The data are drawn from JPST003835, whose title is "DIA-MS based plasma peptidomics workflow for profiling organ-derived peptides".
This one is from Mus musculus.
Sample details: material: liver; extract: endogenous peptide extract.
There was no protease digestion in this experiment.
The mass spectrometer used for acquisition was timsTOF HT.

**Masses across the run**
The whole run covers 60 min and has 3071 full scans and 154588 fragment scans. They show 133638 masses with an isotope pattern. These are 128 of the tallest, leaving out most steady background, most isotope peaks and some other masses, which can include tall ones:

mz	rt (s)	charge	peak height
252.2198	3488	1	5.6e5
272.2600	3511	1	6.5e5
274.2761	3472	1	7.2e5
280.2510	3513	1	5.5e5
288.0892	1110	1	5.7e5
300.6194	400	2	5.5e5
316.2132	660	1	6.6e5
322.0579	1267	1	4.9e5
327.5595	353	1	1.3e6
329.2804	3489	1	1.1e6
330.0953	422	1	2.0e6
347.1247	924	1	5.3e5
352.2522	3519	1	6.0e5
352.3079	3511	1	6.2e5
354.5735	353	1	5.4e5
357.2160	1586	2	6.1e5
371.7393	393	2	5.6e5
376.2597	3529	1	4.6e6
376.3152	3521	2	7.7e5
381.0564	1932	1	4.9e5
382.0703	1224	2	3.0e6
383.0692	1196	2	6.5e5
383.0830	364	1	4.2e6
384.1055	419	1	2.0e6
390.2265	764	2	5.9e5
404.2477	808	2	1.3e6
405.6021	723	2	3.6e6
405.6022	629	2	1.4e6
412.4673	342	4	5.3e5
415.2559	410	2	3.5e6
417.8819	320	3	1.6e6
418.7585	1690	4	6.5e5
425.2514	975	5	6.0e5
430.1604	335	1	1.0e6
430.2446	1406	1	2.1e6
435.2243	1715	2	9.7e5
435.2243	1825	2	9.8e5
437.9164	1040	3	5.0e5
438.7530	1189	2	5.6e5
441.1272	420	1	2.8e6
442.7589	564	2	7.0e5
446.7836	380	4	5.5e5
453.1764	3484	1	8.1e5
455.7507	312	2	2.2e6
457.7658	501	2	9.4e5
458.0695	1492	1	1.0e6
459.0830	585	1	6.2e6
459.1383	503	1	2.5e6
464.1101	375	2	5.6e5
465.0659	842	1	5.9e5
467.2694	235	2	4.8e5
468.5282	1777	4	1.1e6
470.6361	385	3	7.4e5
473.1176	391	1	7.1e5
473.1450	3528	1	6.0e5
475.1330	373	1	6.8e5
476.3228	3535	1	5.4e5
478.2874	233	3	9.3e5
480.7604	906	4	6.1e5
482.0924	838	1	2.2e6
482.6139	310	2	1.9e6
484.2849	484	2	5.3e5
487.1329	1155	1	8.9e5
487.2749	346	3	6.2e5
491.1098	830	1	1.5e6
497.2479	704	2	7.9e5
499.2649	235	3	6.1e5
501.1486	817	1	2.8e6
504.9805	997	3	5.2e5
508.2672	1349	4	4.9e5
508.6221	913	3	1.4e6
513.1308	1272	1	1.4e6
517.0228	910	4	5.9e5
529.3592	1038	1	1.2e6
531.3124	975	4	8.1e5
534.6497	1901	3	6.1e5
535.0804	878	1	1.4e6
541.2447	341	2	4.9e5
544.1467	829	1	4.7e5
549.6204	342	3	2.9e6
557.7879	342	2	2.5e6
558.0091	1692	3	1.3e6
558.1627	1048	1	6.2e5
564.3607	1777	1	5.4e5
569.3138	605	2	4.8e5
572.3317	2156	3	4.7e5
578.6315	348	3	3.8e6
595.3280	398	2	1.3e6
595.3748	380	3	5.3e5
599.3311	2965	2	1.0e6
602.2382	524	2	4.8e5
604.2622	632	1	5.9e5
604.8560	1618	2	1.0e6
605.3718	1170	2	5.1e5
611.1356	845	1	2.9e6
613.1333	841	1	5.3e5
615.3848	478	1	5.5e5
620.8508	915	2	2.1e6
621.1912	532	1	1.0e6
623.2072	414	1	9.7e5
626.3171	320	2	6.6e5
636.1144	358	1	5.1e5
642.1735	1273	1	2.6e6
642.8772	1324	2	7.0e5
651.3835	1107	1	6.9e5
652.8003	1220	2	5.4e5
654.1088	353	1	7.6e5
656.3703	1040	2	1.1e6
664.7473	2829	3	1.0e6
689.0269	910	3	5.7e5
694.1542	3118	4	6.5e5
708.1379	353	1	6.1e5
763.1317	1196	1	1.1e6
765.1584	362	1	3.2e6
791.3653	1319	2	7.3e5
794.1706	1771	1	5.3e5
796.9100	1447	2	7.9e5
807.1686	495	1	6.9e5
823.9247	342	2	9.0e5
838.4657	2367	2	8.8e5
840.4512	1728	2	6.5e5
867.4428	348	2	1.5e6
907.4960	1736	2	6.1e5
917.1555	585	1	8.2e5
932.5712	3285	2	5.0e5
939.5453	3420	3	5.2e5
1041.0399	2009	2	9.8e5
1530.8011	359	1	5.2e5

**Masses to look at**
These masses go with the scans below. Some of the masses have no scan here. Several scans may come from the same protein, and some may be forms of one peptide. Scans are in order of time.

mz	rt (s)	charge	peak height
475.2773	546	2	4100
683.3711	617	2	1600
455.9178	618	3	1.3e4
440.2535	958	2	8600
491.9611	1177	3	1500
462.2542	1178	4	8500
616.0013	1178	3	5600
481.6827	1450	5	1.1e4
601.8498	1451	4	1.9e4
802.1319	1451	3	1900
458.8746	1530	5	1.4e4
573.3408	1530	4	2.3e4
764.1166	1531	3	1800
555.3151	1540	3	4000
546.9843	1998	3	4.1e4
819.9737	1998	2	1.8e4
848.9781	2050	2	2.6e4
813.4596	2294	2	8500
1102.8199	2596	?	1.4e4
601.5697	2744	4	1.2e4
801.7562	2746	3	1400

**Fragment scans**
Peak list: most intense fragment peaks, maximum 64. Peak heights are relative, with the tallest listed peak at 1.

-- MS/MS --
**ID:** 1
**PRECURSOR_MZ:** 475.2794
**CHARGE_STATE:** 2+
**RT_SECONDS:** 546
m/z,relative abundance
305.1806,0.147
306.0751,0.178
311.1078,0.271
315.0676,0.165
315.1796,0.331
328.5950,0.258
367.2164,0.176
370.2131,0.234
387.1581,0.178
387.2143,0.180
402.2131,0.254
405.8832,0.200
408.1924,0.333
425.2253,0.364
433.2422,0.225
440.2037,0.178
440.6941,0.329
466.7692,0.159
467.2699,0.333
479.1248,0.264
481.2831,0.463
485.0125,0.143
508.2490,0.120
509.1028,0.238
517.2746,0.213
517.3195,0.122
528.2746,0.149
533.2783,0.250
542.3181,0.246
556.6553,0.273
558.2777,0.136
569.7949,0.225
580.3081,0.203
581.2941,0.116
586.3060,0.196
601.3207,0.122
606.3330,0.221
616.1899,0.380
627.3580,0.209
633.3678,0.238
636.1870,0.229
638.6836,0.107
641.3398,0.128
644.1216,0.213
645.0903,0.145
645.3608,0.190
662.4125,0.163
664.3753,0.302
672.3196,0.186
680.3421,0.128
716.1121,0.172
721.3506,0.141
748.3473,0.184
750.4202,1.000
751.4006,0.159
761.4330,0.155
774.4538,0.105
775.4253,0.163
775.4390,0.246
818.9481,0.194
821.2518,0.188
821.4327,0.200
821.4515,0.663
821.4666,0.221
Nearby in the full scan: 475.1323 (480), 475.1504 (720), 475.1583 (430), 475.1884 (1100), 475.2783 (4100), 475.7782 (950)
Interpreted peaks: 305.1806 = y3+; 433.2422 = y4+; 580.3081 = y5+; 750.4202 = y7+; 821.4515 = y8+; 517.3195 = b5+; 645.3608 = b6+; 627.3580 = b6-H2O+; 466.7692 = parent-NH3++
Ranking:
  KAGIFQSAK (99%)

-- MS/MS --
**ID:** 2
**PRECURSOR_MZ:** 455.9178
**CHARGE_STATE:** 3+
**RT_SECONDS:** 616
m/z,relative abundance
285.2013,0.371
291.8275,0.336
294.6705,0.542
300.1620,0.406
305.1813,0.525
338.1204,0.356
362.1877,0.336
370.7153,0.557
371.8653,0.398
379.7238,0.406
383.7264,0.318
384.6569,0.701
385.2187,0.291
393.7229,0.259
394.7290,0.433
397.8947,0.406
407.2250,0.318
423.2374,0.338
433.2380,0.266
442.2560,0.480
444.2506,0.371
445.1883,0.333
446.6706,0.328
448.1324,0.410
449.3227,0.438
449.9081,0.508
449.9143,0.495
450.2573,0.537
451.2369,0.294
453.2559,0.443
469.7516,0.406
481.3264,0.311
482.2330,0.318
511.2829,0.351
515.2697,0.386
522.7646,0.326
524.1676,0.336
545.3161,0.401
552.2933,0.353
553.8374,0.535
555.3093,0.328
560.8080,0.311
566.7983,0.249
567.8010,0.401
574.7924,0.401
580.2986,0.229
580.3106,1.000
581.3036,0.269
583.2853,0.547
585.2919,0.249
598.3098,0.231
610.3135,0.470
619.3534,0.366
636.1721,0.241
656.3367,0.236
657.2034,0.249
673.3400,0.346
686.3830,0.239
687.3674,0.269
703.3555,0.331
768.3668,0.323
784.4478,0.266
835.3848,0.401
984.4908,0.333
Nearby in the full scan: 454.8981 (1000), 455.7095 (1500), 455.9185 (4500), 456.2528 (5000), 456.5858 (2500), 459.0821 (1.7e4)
Compared with scan 1, this peptide measures about 416.19 Da heavier. Recurring here: that scan's y3+, y4+ and y5+.
Interpreted peaks: 305.1813 = y3+; 433.2380 = y4+; 580.3106 = y5+; 673.3400 = b6+; 393.7229 = b7++; 574.7924 = b10++; 610.3135 = b11++; 598.3098 = b5-H2O+; 522.7646 = b9-NH3++; 449.9143 = parent-H2O+++
Ranking:
  EMRKAGIFQSAK (99%)

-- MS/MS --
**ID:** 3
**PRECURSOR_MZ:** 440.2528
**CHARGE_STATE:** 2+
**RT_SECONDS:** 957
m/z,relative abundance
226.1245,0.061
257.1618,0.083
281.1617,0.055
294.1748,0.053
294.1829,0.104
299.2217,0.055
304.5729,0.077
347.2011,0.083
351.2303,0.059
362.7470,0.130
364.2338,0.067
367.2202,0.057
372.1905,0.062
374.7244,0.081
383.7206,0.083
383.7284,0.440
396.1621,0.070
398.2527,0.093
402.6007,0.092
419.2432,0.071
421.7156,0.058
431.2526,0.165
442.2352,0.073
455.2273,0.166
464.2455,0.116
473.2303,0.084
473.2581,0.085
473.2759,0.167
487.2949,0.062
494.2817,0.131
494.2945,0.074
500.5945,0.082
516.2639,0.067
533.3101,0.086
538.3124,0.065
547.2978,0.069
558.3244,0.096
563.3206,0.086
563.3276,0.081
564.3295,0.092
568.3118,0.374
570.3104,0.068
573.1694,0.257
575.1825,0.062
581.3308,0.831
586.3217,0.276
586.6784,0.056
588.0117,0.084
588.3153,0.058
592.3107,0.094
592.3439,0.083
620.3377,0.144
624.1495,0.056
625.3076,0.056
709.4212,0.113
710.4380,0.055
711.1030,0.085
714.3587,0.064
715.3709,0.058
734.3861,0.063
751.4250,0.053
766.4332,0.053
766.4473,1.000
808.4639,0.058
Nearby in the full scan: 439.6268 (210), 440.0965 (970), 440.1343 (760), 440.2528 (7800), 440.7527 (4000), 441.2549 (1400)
Interpreted peaks: 294.1829 = y2+; 494.2945 = y4+; 581.3308 = y5+; 709.4212 = y6+; 766.4473 = y7+; 383.7284 = y7++; 473.2303 = b5+; 586.3217 = b6+; 563.3206 = y5-H2O+; 374.7244 = y7-H2O++; 281.1617 = b3-H2O+; 455.2273 = b5-H2O+; 568.3118 = b6-H2O+; 715.3709 = b7-H2O+; 558.3244 = a6+; 431.2526 = parent-H2O++
Ranking:
  [Acetyl]-AGKSSLFK (99%)

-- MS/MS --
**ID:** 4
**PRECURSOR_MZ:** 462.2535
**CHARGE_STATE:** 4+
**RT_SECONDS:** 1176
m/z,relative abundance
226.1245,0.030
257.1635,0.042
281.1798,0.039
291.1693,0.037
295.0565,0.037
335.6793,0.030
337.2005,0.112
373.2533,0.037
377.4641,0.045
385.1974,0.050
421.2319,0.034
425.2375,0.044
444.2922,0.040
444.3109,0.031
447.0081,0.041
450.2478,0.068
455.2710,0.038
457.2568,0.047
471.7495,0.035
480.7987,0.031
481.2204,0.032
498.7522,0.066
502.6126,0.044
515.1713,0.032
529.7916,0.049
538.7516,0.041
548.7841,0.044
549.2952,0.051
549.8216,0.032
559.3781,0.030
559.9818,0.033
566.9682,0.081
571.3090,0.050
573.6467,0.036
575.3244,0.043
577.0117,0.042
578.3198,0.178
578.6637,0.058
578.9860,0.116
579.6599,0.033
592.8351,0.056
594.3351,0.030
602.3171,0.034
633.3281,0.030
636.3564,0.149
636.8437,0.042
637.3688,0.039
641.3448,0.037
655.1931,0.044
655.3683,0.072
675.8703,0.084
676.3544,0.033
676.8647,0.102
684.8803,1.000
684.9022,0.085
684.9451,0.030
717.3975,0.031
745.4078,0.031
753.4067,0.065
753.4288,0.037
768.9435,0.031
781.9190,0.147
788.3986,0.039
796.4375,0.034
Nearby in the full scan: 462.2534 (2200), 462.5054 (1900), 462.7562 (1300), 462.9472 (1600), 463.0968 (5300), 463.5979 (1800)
Interpreted peaks: 373.2533 = y3+; 444.2922 = y4+; 753.4288 = y7+; 455.2710 = y8++; 592.8351 = y11++; 636.3564 = y12++; 684.8803 = y13++; 753.4067 = y14++; 502.6126 = y14+++; 781.9190 = y15++; 578.3198 = y17+++; 633.3281 = b13++; 257.1635 = y2-NH3+; 675.8703 = y13-H2O++; 676.3544 = y13-NH3++
Ranking:
  [Acetyl]-AGLGHPSAFGRATHAVVR (99%)

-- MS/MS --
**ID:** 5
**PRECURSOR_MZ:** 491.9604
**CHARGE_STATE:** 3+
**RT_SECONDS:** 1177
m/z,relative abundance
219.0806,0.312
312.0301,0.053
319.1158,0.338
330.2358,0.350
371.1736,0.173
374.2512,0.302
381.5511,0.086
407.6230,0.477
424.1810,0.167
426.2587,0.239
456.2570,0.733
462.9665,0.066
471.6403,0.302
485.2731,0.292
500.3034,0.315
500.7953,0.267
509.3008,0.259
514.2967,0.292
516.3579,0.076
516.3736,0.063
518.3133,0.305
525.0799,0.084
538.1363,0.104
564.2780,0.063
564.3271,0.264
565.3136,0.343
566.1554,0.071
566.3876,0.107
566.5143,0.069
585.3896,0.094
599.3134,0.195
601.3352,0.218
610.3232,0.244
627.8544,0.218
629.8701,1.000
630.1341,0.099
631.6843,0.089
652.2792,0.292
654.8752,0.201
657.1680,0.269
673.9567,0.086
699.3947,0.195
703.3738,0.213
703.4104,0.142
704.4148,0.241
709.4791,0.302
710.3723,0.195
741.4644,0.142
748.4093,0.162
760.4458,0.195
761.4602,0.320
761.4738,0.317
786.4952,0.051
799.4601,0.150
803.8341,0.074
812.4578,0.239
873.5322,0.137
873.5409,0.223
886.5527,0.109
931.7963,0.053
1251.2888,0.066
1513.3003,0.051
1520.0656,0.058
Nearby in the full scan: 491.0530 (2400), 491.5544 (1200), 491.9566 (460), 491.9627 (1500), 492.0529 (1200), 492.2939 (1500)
Interpreted peaks: 518.3133 = y4+; 760.4458 = y7+; 873.5322 = y8+; 509.3008 = y10++; 629.8701 = y12++; 514.2967 = b5+; 601.3352 = b6+; 500.3034 = y4-H2O+; 564.3271 = y11-H2O++
Ranking:
  SKIQGSLGGKVRLM (90%)

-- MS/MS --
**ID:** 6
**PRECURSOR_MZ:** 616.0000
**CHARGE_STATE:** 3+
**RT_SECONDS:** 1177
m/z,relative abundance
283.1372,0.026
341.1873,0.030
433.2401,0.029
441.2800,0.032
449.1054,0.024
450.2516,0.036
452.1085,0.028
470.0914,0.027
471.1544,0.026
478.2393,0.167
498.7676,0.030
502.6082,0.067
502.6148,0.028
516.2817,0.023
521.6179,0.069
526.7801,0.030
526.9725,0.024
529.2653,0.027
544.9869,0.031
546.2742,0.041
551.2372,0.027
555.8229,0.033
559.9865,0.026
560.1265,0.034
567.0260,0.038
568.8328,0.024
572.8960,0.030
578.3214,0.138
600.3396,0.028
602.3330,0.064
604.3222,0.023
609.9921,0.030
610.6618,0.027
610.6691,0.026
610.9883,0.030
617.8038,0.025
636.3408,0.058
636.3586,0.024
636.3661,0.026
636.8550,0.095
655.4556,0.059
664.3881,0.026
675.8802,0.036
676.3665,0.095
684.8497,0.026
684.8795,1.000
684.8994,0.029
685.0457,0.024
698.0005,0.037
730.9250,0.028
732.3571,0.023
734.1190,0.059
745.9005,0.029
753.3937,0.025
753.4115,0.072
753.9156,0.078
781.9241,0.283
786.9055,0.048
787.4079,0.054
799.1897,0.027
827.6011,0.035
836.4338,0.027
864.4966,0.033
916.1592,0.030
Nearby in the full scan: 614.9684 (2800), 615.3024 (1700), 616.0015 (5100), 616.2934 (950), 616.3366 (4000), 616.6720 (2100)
The same neutral mass as scan 4, in a different charge state and at about the same time. The peaks in common include scan 4's y12++, y13++, y14++, y15++ and y17+++.
Interpreted peaks: 636.3586 = y12++; 684.8795 = y13++; 753.4115 = y14++; 781.9241 = y15++; 521.6179 = y15+++; 578.3214 = y17+++; 341.1873 = b4+; 478.2393 = b5+; 786.9055 = b16++; 836.4338 = b17++; 664.3881 = y6-H2O+; 675.8802 = y13-H2O++; 676.3665 = y13-NH3++; 609.9921 = parent-H2O+++; 753.9156 = y14++ iso1; 787.4079 = b16++ iso1
Ranking:
  [Acetyl]-AGLGHPSAFGRATHAVVR (90%)

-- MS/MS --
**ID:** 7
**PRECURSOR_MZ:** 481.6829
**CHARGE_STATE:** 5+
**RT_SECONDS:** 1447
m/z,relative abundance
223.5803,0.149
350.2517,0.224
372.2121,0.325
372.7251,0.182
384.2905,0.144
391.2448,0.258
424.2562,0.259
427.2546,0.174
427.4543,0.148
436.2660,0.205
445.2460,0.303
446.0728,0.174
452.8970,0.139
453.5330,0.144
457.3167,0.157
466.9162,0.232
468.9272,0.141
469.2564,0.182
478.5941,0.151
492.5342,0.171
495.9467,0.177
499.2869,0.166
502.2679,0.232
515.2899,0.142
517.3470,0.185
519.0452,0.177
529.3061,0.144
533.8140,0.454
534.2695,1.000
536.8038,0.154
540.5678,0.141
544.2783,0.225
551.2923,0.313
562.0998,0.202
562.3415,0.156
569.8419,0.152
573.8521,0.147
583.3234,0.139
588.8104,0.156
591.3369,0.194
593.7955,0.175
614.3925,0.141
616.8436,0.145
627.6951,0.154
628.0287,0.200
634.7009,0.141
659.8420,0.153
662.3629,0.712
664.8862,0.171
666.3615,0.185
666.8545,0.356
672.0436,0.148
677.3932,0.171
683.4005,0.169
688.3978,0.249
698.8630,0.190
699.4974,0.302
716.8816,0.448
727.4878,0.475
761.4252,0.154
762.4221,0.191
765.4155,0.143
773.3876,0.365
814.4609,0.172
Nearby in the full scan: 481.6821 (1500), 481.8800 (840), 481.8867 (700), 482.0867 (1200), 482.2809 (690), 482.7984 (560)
Interpreted peaks: 534.2695 = b4+; 662.3629 = b5+; 761.4252 = b6+; 445.2460 = b7++; 502.2679 = b8++; 666.3615 = b11++; 716.8816 = b12++; 765.4155 = b13++; 372.2121 = b6-H2O++; 593.7955 = b10-NH3++; 391.2448 = a3+; 517.3470 = int LKKF; 727.4878 = int PLKKFL
Ranking:
  RVYDKVQNEAKTPLKKFLLN (90%)

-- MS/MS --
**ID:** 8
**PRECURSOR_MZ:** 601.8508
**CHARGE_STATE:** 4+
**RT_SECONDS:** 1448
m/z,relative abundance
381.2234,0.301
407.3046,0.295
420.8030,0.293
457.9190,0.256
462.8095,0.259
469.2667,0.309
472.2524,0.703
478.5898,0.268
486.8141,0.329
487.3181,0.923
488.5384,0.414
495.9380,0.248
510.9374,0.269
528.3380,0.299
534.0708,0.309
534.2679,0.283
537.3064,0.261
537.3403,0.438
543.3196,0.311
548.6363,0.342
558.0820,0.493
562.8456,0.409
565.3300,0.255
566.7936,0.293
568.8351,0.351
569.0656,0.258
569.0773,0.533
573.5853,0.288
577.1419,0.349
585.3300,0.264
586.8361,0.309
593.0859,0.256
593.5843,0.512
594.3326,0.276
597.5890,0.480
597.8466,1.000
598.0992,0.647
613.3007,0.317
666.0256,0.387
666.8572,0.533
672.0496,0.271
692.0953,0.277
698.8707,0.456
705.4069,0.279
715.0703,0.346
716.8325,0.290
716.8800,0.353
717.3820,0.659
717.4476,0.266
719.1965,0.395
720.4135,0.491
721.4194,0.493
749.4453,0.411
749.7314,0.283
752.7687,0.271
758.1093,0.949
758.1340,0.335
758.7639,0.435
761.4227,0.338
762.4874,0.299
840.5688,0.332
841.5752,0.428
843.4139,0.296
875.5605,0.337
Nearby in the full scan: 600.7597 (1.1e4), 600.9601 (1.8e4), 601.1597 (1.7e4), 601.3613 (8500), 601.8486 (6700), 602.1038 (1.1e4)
Same neutral mass as scan 7, at another charge and at about the same time. The peaks in common include scan 7's b4+, b6+ and b12++.
Interpreted peaks: 762.4874 = y6+; 875.5605 = y7+; 486.8141 = y8++; 537.3403 = y9++; 534.2679 = b4+; 761.4227 = b6+; 381.2234 = b6++; 566.7936 = b9++; 716.8800 = b12++; 720.4135 = b18+++; 758.1093 = b19+++; 528.3380 = y9-H2O++; 749.4453 = y13-H2O++; 597.5890 = parent-NH3++++
Ranking:
  RVYDKVQNEAKTPLKKFLLN (90%)

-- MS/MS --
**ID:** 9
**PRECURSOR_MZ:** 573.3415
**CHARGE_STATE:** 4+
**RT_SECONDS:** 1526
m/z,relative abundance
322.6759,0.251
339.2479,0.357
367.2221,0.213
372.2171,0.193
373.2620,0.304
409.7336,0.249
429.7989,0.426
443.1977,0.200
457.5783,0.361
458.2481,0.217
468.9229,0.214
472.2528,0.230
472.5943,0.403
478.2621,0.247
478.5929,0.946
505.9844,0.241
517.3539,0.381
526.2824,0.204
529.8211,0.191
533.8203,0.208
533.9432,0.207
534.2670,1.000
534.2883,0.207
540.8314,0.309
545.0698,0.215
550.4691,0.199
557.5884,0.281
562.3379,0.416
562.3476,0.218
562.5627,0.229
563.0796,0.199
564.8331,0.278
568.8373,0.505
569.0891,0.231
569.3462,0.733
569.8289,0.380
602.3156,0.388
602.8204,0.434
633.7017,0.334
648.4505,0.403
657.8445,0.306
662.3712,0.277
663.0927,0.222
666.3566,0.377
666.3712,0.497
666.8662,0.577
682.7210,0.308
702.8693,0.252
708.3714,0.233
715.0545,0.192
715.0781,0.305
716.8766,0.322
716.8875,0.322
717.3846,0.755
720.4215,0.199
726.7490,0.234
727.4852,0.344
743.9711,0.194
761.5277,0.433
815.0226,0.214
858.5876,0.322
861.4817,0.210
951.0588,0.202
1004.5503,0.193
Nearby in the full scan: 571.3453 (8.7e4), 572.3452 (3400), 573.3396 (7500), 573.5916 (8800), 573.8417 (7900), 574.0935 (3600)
Compared with scan 8, this peptide measures about 114.04 Da lighter. Shared peaks include that scan's b4+, b12++ and b18+++. Moved by the same mass, divided by the ion's charge: that scan's y6+ to 648.4505 (y5+ here), y7+ to 761.5277 (y6+ here), y8++ to 429.7989 (y7++ here).
Interpreted peaks: 648.4505 = y5+; 761.5277 = y6+; 858.5876 = y7+; 429.7989 = y7++; 534.2670 = b4+; 662.3712 = b5+; 602.3156 = b10++; 666.3566 = b11++; 716.8766 = b12++; 478.2621 = b12+++; 633.7017 = b16+++; 682.7210 = b17+++; 720.4215 = b18+++; 322.6759 = b5-H2O++; 372.2171 = b6-H2O++; 657.8445 = b11-NH3++; 708.3714 = b12-NH3++; 568.8373 = parent-H2O++++; 569.0891 = parent-NH3++++; 517.3539 = int LKKF; 602.8204 = b10++ iso1
Ranking:
  RVYDKVQNEAKTPLKKFLL (99%)

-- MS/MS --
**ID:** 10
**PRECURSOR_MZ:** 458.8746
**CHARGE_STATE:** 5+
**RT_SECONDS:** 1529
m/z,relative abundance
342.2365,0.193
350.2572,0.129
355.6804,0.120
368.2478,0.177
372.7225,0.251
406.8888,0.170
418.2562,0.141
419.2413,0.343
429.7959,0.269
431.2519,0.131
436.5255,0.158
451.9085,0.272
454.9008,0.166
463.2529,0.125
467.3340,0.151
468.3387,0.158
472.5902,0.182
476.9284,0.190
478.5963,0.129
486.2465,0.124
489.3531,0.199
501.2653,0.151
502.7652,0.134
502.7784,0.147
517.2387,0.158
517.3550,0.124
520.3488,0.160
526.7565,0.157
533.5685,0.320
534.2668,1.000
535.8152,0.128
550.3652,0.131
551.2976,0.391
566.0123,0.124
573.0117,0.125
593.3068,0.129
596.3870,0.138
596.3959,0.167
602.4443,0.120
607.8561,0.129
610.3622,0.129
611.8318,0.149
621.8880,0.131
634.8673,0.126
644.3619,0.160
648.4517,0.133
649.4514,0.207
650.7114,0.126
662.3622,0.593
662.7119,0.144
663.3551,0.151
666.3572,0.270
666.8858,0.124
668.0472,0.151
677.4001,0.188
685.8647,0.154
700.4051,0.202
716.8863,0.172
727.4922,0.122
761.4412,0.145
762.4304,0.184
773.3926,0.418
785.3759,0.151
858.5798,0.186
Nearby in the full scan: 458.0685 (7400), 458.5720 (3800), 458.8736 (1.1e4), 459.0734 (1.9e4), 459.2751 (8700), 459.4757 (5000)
Same neutral mass as scan 9, in a different charge state and at about the same time. Recurring here: scan 9's b4+, b5+, b11++, b12++, y5+, y7+ and y7++.
Interpreted peaks: 520.3488 = y4+; 648.4517 = y5+; 858.5798 = y7+; 429.7959 = y7++; 419.2413 = b3+; 534.2668 = b4+; 662.3622 = b5+; 761.4412 = b6+; 666.3572 = b11++; 716.8863 = b12++; 517.2387 = b4-NH3+; 644.3619 = b5-H2O+; 593.3068 = b10-H2O++; 467.3340 = int PLKK; 727.4922 = int PLKKFL
Ranking:
  RVYDKVQNEAKTPLKKFLL (90%)

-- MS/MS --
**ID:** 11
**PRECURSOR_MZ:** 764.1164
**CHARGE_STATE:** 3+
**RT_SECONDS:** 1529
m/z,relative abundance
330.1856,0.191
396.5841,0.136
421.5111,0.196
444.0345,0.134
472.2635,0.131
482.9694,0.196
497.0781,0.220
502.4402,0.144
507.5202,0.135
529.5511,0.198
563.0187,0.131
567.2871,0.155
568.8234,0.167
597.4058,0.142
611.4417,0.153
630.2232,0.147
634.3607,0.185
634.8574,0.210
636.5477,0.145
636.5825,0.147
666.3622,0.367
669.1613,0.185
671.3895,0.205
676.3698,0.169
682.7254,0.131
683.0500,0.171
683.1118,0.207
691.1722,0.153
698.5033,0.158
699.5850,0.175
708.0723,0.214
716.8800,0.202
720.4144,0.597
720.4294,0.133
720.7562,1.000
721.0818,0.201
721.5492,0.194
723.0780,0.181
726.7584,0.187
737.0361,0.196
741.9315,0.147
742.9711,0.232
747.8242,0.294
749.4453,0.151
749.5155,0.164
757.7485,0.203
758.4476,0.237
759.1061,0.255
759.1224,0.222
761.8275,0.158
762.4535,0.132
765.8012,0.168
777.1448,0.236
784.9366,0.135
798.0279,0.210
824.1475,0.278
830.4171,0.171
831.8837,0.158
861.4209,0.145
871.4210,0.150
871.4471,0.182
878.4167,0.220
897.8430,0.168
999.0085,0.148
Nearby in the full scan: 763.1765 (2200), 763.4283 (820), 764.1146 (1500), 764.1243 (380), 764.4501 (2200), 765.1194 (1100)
Interpreted peaks: 666.3622 = b11++; 716.8800 = b12++; 758.4476 = parent-NH3+++
Ranking:
  RVYDKVQNEAKTPLKKFLL (40%)
  anything else (60%)

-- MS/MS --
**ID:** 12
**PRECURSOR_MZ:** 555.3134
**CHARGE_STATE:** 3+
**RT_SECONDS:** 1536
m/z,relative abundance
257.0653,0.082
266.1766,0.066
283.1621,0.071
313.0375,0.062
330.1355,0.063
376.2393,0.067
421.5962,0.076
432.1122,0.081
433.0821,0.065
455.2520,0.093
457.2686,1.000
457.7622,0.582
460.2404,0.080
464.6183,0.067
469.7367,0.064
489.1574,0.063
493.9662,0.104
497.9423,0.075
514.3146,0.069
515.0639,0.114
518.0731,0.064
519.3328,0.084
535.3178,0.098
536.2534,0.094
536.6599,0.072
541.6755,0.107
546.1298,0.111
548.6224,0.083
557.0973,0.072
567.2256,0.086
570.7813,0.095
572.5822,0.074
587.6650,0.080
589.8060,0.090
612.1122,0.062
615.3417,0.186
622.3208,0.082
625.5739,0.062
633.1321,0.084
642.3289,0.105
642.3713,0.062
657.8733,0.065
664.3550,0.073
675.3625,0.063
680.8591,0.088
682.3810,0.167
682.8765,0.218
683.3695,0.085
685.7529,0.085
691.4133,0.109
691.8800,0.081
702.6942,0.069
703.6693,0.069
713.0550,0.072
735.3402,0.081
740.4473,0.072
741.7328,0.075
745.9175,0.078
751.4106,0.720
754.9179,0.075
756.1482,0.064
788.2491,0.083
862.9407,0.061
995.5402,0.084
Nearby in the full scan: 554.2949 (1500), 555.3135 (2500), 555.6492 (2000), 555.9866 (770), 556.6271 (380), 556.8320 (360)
Interpreted peaks: 266.1766 = y4++; 457.2686 = y8++; 642.3713 = y11++; 751.4106 = b7+; 514.3146 = y4-NH3+; 682.3810 = y12-NH3++; 682.8765 = y12-NH3++ iso1
Ranking:
  [Acetyl]-AGLPVRDPAVDRSLR (60%)
  anything else (40%)

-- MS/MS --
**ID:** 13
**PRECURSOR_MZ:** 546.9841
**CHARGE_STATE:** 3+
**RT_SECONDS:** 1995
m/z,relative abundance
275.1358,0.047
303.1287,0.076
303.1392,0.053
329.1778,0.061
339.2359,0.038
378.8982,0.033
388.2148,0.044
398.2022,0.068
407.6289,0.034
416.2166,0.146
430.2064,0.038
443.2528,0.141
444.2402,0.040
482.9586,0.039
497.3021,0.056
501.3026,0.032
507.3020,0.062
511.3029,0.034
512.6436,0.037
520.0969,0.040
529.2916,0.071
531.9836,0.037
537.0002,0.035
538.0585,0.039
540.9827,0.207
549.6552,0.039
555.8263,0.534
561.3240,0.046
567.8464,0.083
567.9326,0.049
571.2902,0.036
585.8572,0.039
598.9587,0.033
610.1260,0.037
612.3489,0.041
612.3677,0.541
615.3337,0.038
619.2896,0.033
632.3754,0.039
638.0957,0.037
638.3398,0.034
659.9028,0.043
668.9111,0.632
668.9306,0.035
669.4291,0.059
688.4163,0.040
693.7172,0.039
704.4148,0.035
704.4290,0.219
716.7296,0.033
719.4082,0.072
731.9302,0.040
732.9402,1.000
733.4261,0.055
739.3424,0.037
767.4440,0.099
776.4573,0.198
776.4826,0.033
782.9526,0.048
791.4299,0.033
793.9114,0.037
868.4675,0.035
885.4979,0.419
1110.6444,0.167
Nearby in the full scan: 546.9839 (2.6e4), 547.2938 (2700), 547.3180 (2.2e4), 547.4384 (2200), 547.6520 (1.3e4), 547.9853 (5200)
Interpreted peaks: 885.4979 = y8+; 443.2528 = y8++; 507.3020 = y9++; 1110.6444 = y10+; 555.8263 = y10++; 612.3677 = y11++; 668.9111 = y12++; 704.4290 = y13++; 732.9402 = y14++; 776.4573 = y15++; 303.1287 = b4+; 416.2166 = b5+; 868.4675 = y8-NH3+; 767.4440 = y15-H2O++; 398.2022 = b5-H2O+; 275.1358 = a4+; 540.9827 = parent-H2O+++
Ranking:
  SSGALLPKPQMRGLLA (99%)

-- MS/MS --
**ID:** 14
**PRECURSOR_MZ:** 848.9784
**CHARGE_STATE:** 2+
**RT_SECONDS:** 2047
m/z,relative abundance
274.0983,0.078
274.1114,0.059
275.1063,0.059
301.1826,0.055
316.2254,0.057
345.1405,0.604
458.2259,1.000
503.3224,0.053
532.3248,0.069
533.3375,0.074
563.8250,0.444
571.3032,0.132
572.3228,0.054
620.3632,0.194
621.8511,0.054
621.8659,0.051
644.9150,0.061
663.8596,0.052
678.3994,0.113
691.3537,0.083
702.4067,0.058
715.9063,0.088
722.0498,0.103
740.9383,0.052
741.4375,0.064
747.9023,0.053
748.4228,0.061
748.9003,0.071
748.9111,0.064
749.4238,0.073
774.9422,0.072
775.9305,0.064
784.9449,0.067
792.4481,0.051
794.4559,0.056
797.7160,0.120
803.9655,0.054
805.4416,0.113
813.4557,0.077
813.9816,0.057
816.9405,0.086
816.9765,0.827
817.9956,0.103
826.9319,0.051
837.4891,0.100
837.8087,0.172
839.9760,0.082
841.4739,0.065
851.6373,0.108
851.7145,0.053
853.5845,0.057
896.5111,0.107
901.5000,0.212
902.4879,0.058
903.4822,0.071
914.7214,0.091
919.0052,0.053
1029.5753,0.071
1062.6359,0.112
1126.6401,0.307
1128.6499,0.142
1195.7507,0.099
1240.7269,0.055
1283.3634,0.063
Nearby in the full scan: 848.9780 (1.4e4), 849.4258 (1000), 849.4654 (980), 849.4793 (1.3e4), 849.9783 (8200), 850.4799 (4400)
Interpreted peaks: 316.2254 = y3+; 901.5000 = y8+; 1029.5753 = y9+; 1126.6401 = y10+; 563.8250 = y10++; 620.3632 = y11++; 740.9383 = y14++; 274.0983 = b3+; 345.1405 = b4+; 458.2259 = b5+; 571.3032 = b6+; 691.3537 = b13++; 747.9023 = b14++; 837.4891 = y8-CH4SO+; 1062.6359 = y10-CH4SO+; 775.9305 = y15-NH3++; 816.9765 = parent-CH4SO++; 839.9760 = parent-H2O++; 741.4375 = y14++ iso1
Ranking:
  [Acetyl]-SSGALLPKPQM[Oxidation]RGLLA (99%)

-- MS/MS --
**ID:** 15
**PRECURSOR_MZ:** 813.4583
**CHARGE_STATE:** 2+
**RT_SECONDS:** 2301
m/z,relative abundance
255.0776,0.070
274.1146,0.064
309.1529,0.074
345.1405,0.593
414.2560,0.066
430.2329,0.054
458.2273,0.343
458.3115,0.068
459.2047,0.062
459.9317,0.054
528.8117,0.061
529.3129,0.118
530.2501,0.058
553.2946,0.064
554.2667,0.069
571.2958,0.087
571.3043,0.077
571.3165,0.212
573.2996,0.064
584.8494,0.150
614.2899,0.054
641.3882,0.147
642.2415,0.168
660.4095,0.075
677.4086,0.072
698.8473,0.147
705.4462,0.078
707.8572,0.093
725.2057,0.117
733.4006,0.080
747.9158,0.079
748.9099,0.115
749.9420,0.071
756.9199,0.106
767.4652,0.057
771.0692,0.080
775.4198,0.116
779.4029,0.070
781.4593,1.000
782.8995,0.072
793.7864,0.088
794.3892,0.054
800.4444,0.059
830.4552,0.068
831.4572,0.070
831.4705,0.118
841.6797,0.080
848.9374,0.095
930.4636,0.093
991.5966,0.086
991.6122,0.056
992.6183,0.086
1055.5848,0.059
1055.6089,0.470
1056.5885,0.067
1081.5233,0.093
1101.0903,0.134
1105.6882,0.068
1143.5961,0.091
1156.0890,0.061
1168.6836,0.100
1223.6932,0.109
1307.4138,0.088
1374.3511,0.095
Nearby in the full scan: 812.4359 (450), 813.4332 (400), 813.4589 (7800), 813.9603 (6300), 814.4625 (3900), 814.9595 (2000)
Relative to scan 14, this peptide measures about 71.04 Da lighter. Recurring here: that scan's b4+, b5+, b6+ and b14++. Moved by the same mass, divided by the ion's charge: scan 14's y8+ to 830.4552 (y7+ here), y10+ to 1055.6089 (y9+ here), y11++ to 584.8494 (y10++ here).
Interpreted peaks: 458.3115 = y4+; 733.4006 = y6+; 830.4552 = y7+; 1055.6089 = y9+; 1168.6836 = y10+; 584.8494 = y10++; 641.3882 = y11++; 345.1405 = b4+; 458.2273 = b5+; 571.3043 = b6+; 747.9158 = b14++; 553.2946 = b6-H2O+; 430.2329 = a5+; 781.4593 = parent-CH4SO++; 831.4572 = y7+ iso1
Ranking:
  [Acetyl]-SSGALLPKPQM[Oxidation]RGLL (99%)

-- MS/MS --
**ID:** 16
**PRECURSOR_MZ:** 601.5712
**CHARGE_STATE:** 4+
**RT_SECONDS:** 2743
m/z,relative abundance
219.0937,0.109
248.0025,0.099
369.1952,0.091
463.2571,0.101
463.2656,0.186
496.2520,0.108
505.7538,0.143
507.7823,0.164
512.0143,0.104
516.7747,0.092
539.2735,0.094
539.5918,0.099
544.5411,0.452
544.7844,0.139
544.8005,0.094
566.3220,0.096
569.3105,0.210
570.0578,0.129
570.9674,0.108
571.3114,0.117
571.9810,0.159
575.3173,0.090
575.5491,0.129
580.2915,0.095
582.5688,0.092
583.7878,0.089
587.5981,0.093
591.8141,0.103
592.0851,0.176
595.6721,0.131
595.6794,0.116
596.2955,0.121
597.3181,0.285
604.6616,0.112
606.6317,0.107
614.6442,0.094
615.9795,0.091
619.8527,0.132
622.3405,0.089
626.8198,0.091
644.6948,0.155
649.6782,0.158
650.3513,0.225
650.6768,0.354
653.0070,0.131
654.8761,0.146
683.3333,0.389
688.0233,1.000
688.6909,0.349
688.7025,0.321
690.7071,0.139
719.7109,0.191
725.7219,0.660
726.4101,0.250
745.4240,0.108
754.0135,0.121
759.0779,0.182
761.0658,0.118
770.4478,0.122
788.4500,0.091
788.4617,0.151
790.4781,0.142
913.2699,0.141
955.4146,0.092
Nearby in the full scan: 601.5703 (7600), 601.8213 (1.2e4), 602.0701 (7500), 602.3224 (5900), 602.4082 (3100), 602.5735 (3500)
Interpreted peaks: 788.4617 = y7+; 463.2656 = y8++; 654.8761 = y13++; 570.9674 = y16+++; 649.6782 = y18+++; 688.0233 = y19+++; 725.7219 = y20+++; 544.5411 = y20++++; 569.3105 = y21++++; 583.7878 = b10++; 683.3333 = b13++; 539.2735 = b15+++; 770.4478 = y7-H2O+; 575.3173 = y11-NH3++; 597.3181 = parent-NH3++++
Ranking:
  [Acetyl]-SVIDHVRDMAAAGLHSNVRLLS (90%)

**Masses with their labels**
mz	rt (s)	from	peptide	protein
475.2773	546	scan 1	KAGIFQSAK	Cox6c
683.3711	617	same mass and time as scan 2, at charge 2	EMRKAGIFQSAK	Cox6c
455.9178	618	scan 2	EMRKAGIFQSAK	Cox6c
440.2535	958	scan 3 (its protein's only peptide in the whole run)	[Acetyl]-AGKSSLFK	Rab9a (rests on one peptide)
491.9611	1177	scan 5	SKIQGSLGGKVRLM	Acsl5
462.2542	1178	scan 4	[Acetyl]-AGLGHPSAFGRATHAVVR	Ddah1
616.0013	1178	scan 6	[Acetyl]-AGLGHPSAFGRATHAVVR	Ddah1
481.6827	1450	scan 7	RVYDKVQNEAKTPLKKFLLN	Acsl5
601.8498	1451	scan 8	RVYDKVQNEAKTPLKKFLLN	Acsl5
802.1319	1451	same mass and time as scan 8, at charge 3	RVYDKVQNEAKTPLKKFLLN	Acsl5
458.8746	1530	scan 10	RVYDKVQNEAKTPLKKFLL	Acsl5
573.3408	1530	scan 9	RVYDKVQNEAKTPLKKFLL	Acsl5
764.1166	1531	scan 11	RVYDKVQNEAKTPLKKFLL (only a guess)	Acsl5, if the peptide is right
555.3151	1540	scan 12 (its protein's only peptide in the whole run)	[Acetyl]-AGLPVRDPAVDRSLR (uncertain)	Cstf2, if the peptide is right (rests on one peptide)
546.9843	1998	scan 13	SSGALLPKPQMRGLLA	Cox6c
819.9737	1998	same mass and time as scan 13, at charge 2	SSGALLPKPQMRGLLA	Cox6c
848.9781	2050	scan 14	[Acetyl]-SSGALLPKPQM[Oxidation]RGLLA	Cox6c
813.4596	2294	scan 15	[Acetyl]-SSGALLPKPQM[Oxidation]RGLL	Cox6c
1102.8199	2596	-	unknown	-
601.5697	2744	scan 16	[Acetyl]-SVIDHVRDMAAAGLHSNVRLLS	Anapc7
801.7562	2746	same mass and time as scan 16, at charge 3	[Acetyl]-SVIDHVRDMAAAGLHSNVRLLS	Anapc7

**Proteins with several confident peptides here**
- Scans 1, 2, 13, 14 and 15: 4 peptides of Cytochrome c oxidase subunit 6C (Cox6c, Q9CPQ1). These scans cover residues 2-17 and 65-76 of its 76 residues.
- Scans 5, 7, 8, 9 and 10: 3 peptides of Long-chain-fatty-acid--CoA ligase 5 (Acsl5, Q8JZR0). These scans cover residues 357-376 and 403-416 of its 683 residues. Scan 11 may belong here too.